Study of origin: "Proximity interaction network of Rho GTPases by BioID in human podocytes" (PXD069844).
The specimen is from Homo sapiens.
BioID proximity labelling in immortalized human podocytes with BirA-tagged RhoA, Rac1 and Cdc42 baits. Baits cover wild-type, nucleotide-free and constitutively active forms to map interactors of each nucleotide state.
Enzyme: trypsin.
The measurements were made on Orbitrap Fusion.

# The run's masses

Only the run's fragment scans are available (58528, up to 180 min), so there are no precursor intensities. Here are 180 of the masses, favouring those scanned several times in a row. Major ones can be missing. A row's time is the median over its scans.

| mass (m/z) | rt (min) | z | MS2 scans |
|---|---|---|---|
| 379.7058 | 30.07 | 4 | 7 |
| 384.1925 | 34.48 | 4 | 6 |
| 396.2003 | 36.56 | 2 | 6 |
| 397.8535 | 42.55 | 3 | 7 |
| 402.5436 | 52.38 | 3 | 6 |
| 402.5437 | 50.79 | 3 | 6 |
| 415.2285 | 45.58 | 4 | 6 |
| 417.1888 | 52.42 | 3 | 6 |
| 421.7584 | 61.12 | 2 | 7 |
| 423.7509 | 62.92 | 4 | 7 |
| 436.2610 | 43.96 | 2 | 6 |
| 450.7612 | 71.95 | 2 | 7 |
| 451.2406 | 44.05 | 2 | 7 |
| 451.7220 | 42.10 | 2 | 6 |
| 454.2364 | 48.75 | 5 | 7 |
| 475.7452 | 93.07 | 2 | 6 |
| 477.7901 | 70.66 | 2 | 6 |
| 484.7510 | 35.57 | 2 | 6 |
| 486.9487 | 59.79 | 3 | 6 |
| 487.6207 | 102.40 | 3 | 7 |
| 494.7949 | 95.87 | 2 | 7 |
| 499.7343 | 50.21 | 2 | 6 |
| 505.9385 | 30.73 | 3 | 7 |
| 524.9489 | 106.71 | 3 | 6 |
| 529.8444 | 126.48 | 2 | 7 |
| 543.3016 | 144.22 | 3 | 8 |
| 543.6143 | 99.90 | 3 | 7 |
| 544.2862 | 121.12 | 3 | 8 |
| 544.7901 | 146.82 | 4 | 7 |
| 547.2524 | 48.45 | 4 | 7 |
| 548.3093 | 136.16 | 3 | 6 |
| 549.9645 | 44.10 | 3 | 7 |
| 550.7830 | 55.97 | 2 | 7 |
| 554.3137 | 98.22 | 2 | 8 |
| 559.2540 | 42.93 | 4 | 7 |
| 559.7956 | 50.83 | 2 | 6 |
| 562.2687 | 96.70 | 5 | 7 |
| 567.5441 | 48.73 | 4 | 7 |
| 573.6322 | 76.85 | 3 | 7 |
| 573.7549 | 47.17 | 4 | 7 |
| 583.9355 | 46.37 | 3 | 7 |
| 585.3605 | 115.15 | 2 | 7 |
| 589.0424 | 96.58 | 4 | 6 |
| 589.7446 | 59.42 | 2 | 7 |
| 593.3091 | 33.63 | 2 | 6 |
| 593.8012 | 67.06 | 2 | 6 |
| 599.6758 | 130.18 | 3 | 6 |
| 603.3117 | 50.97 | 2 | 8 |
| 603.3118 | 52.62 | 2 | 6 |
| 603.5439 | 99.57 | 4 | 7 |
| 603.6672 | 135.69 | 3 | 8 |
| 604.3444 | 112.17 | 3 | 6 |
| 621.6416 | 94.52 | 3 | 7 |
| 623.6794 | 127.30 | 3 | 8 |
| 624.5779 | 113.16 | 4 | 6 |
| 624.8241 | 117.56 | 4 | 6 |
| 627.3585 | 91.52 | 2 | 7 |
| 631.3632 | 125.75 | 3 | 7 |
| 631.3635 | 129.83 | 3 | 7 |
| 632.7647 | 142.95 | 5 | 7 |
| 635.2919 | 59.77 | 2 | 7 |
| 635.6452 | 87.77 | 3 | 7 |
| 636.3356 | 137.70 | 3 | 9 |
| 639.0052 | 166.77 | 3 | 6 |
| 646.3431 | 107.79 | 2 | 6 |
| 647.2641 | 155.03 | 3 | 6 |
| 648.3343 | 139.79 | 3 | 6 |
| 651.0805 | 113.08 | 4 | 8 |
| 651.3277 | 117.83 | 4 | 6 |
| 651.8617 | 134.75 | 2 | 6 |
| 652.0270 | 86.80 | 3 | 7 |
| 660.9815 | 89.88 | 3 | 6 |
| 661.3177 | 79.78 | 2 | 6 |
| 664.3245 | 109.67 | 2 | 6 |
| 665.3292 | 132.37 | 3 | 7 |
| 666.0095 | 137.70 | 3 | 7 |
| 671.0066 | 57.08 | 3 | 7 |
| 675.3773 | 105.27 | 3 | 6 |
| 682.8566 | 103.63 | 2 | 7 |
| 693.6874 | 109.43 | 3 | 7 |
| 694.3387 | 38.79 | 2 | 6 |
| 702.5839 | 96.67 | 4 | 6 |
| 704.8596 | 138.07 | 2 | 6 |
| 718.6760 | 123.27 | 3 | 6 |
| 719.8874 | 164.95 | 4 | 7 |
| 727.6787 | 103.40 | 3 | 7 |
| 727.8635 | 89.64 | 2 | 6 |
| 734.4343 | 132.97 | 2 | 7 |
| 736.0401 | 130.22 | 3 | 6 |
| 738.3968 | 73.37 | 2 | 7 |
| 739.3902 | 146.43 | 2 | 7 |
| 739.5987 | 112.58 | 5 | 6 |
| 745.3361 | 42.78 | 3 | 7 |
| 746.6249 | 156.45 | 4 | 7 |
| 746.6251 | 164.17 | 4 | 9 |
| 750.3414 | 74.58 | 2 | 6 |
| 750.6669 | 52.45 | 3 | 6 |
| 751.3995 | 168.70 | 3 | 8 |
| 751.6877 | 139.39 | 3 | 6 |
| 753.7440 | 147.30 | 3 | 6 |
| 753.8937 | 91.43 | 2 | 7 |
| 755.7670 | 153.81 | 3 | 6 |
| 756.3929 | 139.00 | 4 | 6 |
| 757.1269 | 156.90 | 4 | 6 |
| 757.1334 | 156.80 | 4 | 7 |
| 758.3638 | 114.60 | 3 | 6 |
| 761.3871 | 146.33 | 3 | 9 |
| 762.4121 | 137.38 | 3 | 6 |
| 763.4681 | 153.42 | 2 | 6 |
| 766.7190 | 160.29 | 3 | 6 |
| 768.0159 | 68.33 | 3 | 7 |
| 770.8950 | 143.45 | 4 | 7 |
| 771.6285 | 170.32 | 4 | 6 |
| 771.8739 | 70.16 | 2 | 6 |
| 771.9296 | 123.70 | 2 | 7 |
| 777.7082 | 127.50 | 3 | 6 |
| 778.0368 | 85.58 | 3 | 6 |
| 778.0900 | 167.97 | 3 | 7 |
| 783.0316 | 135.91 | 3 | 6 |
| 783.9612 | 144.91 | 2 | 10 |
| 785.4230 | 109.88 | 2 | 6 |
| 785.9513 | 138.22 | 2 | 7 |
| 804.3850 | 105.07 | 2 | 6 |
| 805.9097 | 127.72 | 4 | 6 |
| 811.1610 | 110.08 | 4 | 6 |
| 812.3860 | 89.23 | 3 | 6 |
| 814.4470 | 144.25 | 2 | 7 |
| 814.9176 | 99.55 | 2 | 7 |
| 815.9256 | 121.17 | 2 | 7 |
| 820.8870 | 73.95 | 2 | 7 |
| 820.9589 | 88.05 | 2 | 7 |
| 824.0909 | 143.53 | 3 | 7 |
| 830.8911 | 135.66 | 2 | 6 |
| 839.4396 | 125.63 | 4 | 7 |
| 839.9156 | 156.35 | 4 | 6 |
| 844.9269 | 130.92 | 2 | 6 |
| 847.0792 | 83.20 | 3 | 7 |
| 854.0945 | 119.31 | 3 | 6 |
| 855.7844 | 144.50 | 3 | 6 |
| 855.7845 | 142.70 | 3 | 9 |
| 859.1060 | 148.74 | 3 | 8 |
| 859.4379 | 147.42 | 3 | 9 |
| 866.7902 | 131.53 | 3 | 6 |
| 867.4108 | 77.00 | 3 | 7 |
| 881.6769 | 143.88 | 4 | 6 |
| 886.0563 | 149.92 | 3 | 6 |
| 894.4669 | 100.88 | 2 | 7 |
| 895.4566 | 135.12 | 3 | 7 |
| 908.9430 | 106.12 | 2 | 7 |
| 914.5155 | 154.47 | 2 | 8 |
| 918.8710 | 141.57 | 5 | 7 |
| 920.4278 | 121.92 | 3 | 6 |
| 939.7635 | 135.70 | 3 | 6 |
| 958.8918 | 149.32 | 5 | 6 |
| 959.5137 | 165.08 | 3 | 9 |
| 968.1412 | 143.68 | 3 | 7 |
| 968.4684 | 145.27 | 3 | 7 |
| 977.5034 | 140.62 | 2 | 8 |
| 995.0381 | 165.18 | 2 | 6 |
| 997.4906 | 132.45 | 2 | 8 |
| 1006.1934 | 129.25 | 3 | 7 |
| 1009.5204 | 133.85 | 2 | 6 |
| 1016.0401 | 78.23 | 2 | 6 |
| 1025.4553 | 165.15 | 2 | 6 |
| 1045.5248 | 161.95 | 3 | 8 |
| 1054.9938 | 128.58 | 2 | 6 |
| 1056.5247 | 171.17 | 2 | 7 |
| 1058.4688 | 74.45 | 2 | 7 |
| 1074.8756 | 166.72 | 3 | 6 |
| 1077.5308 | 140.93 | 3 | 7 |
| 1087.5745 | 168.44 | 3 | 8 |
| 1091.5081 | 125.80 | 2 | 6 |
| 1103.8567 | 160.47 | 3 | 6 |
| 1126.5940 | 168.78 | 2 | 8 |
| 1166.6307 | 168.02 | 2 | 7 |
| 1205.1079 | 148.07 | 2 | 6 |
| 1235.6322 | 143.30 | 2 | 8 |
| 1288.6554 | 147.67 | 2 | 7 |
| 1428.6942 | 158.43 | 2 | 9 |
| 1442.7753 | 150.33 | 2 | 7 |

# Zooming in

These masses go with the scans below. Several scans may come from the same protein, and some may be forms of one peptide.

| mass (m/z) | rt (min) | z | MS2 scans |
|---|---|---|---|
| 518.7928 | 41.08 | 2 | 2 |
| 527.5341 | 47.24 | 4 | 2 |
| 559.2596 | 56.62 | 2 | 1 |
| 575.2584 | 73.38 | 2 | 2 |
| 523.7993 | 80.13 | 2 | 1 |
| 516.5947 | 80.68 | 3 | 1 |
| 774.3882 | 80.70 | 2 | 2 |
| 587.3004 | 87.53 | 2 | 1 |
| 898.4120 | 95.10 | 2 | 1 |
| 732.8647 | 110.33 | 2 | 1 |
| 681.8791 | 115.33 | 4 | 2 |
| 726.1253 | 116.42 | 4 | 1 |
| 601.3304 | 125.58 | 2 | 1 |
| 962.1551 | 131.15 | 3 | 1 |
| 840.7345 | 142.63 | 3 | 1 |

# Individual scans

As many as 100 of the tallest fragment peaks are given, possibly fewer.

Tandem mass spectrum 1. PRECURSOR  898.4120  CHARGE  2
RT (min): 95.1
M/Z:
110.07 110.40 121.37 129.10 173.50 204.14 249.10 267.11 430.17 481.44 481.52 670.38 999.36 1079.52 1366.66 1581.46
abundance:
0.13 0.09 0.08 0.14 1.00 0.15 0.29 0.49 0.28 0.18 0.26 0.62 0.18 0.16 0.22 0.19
Sequence: EHYSSLC[Carboxymethyl]SLSDQLAGK - 90%
From: Metalloreductase STEAP3 (STEAP3, Q658P3)
Fragment annotation:
110.07,Imm-H
129.10,y1-H2O
204.14,y2
249.10,b2-H2O
267.11,b2
430.17,b3
1079.52,y10
1366.66,y13

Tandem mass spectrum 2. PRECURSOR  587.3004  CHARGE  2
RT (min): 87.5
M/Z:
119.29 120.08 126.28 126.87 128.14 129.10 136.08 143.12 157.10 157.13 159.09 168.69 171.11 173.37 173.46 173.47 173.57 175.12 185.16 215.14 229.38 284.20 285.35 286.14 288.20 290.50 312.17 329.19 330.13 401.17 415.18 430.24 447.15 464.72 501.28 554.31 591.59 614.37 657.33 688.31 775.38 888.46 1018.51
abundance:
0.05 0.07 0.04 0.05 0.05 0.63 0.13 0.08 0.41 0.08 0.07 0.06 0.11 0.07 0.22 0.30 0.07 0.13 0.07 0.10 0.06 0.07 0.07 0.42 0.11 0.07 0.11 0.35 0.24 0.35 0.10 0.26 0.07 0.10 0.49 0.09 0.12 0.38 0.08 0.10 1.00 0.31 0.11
Sequence: GVEIC[Carboxymethyl]IATPGR - 99%
From: Probable ATP-dependent RNA helicase DDX5 (DDX5, P17844) (or a close relative)
Fragment annotation:
129.10,a2
157.10,b2
175.12,y1
286.14,b3
312.17,y3-NH3
329.19,y3
430.24,y4
501.28,y5
614.37,y6
775.38,y7
888.46,y8

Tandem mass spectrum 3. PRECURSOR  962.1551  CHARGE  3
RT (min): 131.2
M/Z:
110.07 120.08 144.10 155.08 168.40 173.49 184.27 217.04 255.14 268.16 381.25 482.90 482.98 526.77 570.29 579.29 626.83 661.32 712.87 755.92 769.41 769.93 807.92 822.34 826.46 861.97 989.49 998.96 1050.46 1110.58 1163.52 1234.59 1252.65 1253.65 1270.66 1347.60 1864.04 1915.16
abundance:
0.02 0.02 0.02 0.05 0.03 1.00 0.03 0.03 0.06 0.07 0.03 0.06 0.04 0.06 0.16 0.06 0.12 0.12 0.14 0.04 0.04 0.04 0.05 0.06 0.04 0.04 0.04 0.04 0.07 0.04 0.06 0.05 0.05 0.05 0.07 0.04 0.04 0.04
Sequence: [Gln->pyro-Glu]-QVASHVGLHSASIPGILALDLC[Carboxymethyl]PSDTNK - 90%
From: Pre-mRNA-processing factor 19 (PRPF19, Q9UMS4)
Fragment annotation:
110.07,Imm-H
268.16,internal IPG
381.25,internal IPGI
526.77,b11-H2O^2
570.29,b12-H2O^2
579.29,b12^2
626.83,b13-H2O^2
661.32,y6
712.87,b15^2
769.41,b16^2
807.92,y15^2
822.34,y7
1050.46,y9
1163.52,y10
1252.65,b13-H2O
1253.65,b13-NH3
1270.66,b13

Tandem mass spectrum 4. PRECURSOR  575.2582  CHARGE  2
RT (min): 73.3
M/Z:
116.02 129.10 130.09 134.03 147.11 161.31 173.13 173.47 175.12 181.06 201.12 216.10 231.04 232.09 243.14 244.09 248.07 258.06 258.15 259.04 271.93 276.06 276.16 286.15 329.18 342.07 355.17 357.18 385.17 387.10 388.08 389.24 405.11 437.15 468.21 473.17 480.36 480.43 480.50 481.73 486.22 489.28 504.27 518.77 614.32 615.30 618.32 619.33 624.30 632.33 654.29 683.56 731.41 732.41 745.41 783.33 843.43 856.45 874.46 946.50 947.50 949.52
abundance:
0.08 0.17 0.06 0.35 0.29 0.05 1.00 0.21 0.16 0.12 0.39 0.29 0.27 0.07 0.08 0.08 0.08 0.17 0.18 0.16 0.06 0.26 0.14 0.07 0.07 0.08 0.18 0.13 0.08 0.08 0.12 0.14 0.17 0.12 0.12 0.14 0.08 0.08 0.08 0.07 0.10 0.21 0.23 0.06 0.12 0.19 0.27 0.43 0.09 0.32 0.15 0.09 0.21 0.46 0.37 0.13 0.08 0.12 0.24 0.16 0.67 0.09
Sequence: C[Carboxymethyl]NELQDIEK - 99%
From: SWI/SNF-related matrix-associated actin-dependent regulator of chromatin subfamily A member 5 (SMARCA5, O60264) (or a close relative)
Fragment annotation:
129.10,y1-H2O
130.09,y1-NH3
134.03,a1
147.11,y1
248.07,a2
258.06,b2-H2O
258.15,y2-H2O
259.04,b2-NH3
276.06,b2
276.16,y2
357.18,internal NEL
387.10,b3-H2O
388.08,b3-NH3
389.24,y3
405.11,b3
486.22,internal ELQD
504.27,y4
614.32,y5-H2O
615.30,y5-NH3
632.33,y5
745.41,y6
856.45,y7-H2O
874.46,y7
Probable co-eluting peptide: SISQLESLNR, charge 2, m/z 573.81; its peaks: y1 175.12, b2 201.12, y4 489.28, y5 618.32, y6 731.41, y8 946.50

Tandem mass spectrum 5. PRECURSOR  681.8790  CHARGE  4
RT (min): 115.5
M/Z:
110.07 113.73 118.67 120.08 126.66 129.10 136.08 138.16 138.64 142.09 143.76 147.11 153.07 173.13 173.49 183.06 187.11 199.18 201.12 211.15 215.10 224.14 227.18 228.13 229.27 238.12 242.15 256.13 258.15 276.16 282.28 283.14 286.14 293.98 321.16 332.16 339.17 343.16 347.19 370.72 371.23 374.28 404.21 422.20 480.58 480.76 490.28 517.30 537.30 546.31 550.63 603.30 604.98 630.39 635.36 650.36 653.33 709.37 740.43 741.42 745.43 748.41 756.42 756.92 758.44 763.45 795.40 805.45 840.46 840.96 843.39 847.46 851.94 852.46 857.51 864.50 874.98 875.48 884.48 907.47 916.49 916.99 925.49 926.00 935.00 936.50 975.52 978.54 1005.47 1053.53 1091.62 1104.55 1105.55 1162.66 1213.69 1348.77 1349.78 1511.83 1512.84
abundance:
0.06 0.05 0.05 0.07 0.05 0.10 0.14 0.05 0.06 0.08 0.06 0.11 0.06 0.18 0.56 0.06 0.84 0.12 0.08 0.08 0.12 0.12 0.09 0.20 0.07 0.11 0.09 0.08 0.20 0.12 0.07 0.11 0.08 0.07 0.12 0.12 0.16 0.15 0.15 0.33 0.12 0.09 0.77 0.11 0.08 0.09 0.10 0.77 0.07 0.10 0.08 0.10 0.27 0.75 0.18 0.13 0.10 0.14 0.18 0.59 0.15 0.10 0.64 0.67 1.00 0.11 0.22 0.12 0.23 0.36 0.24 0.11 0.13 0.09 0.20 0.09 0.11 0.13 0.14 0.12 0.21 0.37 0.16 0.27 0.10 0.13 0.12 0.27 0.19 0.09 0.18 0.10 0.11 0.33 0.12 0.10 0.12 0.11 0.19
Sequence: no reliable match

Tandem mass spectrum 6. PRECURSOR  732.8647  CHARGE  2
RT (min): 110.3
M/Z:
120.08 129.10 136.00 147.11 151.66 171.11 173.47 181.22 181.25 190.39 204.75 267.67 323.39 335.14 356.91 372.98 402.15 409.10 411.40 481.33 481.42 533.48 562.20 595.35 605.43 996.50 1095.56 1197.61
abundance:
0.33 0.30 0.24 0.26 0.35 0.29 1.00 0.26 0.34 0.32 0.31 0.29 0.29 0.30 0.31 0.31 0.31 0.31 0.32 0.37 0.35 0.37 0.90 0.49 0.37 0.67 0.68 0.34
Sequence: none found

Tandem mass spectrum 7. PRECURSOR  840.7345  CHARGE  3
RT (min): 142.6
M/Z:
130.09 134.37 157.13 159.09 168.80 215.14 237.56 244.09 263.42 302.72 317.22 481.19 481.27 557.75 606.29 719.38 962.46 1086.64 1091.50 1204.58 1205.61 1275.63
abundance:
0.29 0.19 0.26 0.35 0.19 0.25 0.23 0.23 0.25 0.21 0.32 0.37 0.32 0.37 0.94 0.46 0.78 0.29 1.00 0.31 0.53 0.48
Sequence: WNTDNTLGTEIAIEDQIC[Carboxymethyl]QGLK - 90%
From: Non-selective voltage-gated ion channel VDAC2 (VDAC2, P45880)
Fragment annotation:
130.09,y1-NH3
159.09,Imm-W
215.14,internal TL
244.09,internal DQ
317.22,y3
606.29,y5
719.38,y6
962.46,y8
1091.50,y9
1204.58,y10
1275.63,y11

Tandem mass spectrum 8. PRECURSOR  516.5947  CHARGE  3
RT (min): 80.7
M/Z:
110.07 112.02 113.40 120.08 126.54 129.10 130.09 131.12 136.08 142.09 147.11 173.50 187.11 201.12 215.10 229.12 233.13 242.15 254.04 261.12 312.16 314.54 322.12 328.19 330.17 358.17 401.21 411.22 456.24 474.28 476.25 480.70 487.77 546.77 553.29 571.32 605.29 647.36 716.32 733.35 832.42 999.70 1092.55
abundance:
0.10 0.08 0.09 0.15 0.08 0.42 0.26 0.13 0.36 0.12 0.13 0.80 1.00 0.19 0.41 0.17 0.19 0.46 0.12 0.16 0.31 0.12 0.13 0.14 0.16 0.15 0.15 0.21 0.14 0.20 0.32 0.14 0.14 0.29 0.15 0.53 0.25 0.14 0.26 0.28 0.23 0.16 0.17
Sequence: DVLQPYVQESQNK - 99%
From: Metalloreductase STEAP3 (STEAP3, Q658P3)
Fragment annotation:
129.10,y1-H2O
130.09,y1-NH3
136.08,Imm-Y
147.11,y1
187.11,a2
215.10,b2
233.13,internal PY-CO
242.15,internal LQ
261.12,internal PY
328.19,b3
358.17,y6-H2O^2
456.24,b4
476.25,y4
546.77,y9^2
553.29,b5
605.29,y5
716.32,y6-NH3
733.35,y6
832.42,y7

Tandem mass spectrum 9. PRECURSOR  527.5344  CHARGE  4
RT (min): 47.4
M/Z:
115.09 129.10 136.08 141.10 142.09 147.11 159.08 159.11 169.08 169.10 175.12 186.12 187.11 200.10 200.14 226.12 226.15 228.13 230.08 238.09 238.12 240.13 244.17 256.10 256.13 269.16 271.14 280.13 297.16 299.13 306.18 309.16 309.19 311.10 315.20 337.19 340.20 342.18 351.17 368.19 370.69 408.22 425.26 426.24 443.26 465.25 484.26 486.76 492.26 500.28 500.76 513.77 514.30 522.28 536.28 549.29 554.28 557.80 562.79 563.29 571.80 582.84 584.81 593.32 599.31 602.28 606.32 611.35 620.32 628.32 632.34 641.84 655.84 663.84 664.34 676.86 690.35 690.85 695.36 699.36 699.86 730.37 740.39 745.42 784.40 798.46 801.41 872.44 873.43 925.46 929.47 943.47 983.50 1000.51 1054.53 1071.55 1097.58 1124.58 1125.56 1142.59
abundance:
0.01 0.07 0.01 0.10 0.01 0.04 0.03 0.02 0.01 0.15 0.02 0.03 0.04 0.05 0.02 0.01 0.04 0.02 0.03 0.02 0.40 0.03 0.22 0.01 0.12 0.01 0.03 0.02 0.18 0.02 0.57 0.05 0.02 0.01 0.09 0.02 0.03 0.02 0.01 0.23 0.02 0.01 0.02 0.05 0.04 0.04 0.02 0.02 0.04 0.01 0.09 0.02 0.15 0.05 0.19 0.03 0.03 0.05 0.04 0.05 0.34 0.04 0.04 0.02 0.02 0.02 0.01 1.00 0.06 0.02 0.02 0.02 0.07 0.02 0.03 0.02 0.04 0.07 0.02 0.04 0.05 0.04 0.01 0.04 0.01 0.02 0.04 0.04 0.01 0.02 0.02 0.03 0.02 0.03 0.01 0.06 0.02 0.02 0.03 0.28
Sequence: AKDQTK[Carboxymethyl]AQAAAPASVPAQAPK - 35%; else AK[Carboxymethyl]DQTKAQAAAPASVPAQAPK - 20%; else anything else - 45%
These differ only in where the modification sits.
From: Large ribosomal subunit protein eL29 (RPL29, P47914), if the peptide is right
Fragment annotation, taking the likeliest candidate:
129.10,y1-H2O
141.10,internal AP-CO
147.11,y1
159.08,internal AS
159.11,internal SV-CO
169.10,internal AP
187.11,internal SV
200.10,internal AQ
200.14,b2
226.15,y2-H2O
238.12,internal PAS-H2O
240.13,internal AAP
244.17,y2
256.13,internal PAS
271.14,internal AQA
297.16,b3-H2O
306.18,y6^2
315.20,y3
342.18,internal AQAA
368.19,internal PAQA
425.26,y4-H2O
426.24,y4-NH3
443.26,y4
465.25,b8^2
500.76,b9^2
514.30,y5
536.28,b10^2
562.79,b11-H2O^2
563.29,b11-NH3^2
571.80,b11^2
611.35,y6
620.32,b12^2
655.84,b13^2
690.35,b14-H2O^2
690.85,b14-NH3^2
699.36,b14^2
699.86,b14^2 13C
730.37,b6
740.39,b15-NH3^2
801.41,b7
929.47,b8
983.50,b9-NH3
1000.51,b9
1054.53,b10-NH3
1071.55,b10
1124.58,b11-H2O
1125.56,b11-NH3
1142.59,b11

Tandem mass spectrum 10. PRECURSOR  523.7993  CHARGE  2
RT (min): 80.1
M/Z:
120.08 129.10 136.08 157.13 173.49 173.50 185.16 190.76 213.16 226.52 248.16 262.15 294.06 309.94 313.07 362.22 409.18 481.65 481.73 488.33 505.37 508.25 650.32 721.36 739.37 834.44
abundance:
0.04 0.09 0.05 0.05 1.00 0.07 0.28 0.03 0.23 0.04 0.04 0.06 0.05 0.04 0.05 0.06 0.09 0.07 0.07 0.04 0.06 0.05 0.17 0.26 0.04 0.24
Sequence: VLLAAAVC[Carboxymethyl]TK - 99%
From: Coatomer subunit delta (ARCN1, P48444)
Fragment annotation:
129.10,y1-H2O
185.16,a2
213.16,b2
248.16,y2
409.18,y3
508.25,y4
650.32,y6
721.36,y7
834.44,y8

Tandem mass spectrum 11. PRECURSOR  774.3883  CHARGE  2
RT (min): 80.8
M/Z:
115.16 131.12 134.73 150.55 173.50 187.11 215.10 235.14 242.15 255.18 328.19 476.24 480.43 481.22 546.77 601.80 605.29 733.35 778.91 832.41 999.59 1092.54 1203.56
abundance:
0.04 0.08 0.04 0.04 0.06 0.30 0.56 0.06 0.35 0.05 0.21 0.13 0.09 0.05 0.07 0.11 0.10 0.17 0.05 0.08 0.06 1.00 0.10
Same neutral mass as scan 8, at another charge and at about the same time. Shared peaks include scan 8's b2, b3, y4, y5, y6, y7 and y9^2.
Sequence: DVLQPYVQESQNK - 99%
From: Metalloreductase STEAP3 (STEAP3, Q658P3)
Fragment annotation:
187.11,a2
215.10,b2
242.15,internal LQ
328.19,b3
476.24,y4
546.77,y9^2
601.80,y10-H2O^2
605.29,y5
733.35,y6
832.41,y7
1092.54,y9
1203.56,y10-NH3

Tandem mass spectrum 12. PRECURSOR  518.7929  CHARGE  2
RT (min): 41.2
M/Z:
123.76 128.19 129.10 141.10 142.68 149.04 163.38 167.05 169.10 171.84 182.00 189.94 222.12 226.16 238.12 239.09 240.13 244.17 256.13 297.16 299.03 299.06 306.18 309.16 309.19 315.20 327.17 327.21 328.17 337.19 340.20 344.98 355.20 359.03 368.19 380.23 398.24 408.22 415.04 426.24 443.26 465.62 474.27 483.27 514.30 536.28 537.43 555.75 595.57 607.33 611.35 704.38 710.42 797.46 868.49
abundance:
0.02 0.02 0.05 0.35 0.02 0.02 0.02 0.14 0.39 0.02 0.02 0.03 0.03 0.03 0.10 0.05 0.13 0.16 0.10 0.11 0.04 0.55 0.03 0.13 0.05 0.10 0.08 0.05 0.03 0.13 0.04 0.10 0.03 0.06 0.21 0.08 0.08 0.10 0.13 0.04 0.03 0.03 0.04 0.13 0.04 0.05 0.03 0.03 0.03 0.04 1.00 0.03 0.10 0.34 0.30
Sequence: APASVPAQAPK - 99%
From: Large ribosomal subunit protein eL29 (RPL29, P47914)
Fragment annotation:
129.10,y1-H2O
141.10,a2
169.10,b2
222.12,b3-H2O
226.16,y2-H2O
238.12,internal PAS-H2O
240.13,b3
244.17,y2
256.13,internal PAS
297.16,internal PAQ
306.18,y6^2
309.16,b4-H2O
315.20,y3
327.17,b4
355.20,internal PASV
368.19,internal PAQA
398.24,a5
408.22,b5-H2O
426.24,b5
443.26,y4
474.27,y10-H2O^2
483.27,y10^2
514.30,y5
611.35,y6
704.38,b8-H2O
710.42,y7
797.46,y8
868.49,y9

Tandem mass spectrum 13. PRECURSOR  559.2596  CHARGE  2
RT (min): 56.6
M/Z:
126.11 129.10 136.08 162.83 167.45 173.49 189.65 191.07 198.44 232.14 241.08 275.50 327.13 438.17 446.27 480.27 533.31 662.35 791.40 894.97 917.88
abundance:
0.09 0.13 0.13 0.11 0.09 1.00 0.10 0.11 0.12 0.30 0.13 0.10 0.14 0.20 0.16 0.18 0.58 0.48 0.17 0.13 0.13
Sequence: [Gln->pyro-Glu]-QNTEESTIGR - 99%
From: Zinc transporter ZIP10 (SLC39A10, Q9ULF5)
Fragment annotation:
232.14,y2
327.13,b3
438.17,b4-H2O
446.27,y4
533.31,y5
662.35,y6
791.40,y7

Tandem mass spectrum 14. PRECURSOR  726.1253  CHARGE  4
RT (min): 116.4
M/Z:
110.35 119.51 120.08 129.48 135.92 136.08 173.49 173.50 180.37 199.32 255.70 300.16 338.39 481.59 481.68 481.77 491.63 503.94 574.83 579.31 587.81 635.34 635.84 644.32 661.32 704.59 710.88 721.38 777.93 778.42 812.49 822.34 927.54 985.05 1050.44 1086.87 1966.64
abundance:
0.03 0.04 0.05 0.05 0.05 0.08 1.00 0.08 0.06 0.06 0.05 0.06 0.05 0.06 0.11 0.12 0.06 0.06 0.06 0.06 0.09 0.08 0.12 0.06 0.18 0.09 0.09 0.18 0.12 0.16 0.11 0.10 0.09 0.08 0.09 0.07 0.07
Relative to scan 3, the neutral mass is about 17.03 Da heavier. Recurring here: scan 3's y6, y7 and y9. Moved by the same mass, divided by the ion's charge: that scan's b12^2 to 587.81, b15^2 to 721.38, b16^2 to 777.93.
Sequence: QVASHVGLHSASIPGILALDLC[Carboxymethyl]PSDTNK - 60%; else anything else - 40%
From: Pre-mRNA-processing factor 19 (PRPF19, Q9UMS4), if the peptide is right
Fragment annotation:
300.16,internal ALD
587.81,b12^2
635.34,b13-H2O^2
635.84,b13-NH3^2
661.32,y6
721.38,b15^2
777.93,b16^2
778.42,b16^2 13C
822.34,y7
1050.44,y9

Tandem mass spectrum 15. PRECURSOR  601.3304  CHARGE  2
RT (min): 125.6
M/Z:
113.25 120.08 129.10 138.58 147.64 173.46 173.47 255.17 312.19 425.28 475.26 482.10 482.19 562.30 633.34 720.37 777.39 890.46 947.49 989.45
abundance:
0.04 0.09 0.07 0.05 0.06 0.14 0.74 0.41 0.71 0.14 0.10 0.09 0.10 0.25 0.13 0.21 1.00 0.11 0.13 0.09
Sequence: MYPKLSGLHR - 75%; else anything else - 25%
From: Neuron navigator 1 (NAV1, Q8NEY1), if the peptide is right
Fragment annotation:
633.34,b5
720.37,b6
777.39,b7

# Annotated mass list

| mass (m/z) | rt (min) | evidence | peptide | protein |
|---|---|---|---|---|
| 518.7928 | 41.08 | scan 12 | APASVPAQAPK | RPL29 |
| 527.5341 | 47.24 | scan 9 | AKDQTK[Carboxymethyl]AQAAAPASVPAQAPK (only a guess) | RPL29, if the peptide is right |
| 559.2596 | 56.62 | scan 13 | [Gln->pyro-Glu]-QNTEESTIGR | SLC39A10 |
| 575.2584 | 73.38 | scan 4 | C[Carboxymethyl]NELQDIEK | SMARCA5 (or a close relative) |
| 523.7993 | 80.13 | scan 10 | VLLAAAVC[Carboxymethyl]TK | ARCN1 |
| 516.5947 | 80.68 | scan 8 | DVLQPYVQESQNK | STEAP3 |
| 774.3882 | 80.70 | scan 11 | DVLQPYVQESQNK | STEAP3 |
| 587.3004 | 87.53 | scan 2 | GVEIC[Carboxymethyl]IATPGR | DDX5 (or a close relative) |
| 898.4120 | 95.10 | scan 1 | EHYSSLC[Carboxymethyl]SLSDQLAGK | STEAP3 |
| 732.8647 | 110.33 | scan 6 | unknown | - |
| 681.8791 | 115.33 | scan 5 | unknown | - |
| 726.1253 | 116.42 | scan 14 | QVASHVGLHSASIPGILALDLC[Carboxymethyl]PSDTNK (uncertain) | PRPF19, if the peptide is right |
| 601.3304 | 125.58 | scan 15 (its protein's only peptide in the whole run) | MYPKLSGLHR (uncertain) | NAV1, if the peptide is right (rests on one peptide) |
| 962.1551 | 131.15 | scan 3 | [Gln->pyro-Glu]-QVASHVGLHSASIPGILALDLC[Carboxymethyl]PSDTNK | PRPF19 |
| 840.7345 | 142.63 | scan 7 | WNTDNTLGTEIAIEDQIC[Carboxymethyl]QGLK | VDAC2 |

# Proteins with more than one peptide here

- Scans 1, 8 and 11: 2 peptides of Metalloreductase STEAP3 (STEAP3, Q658P3). These scans cover residues 94-109 and 234-246 of its 488 residues.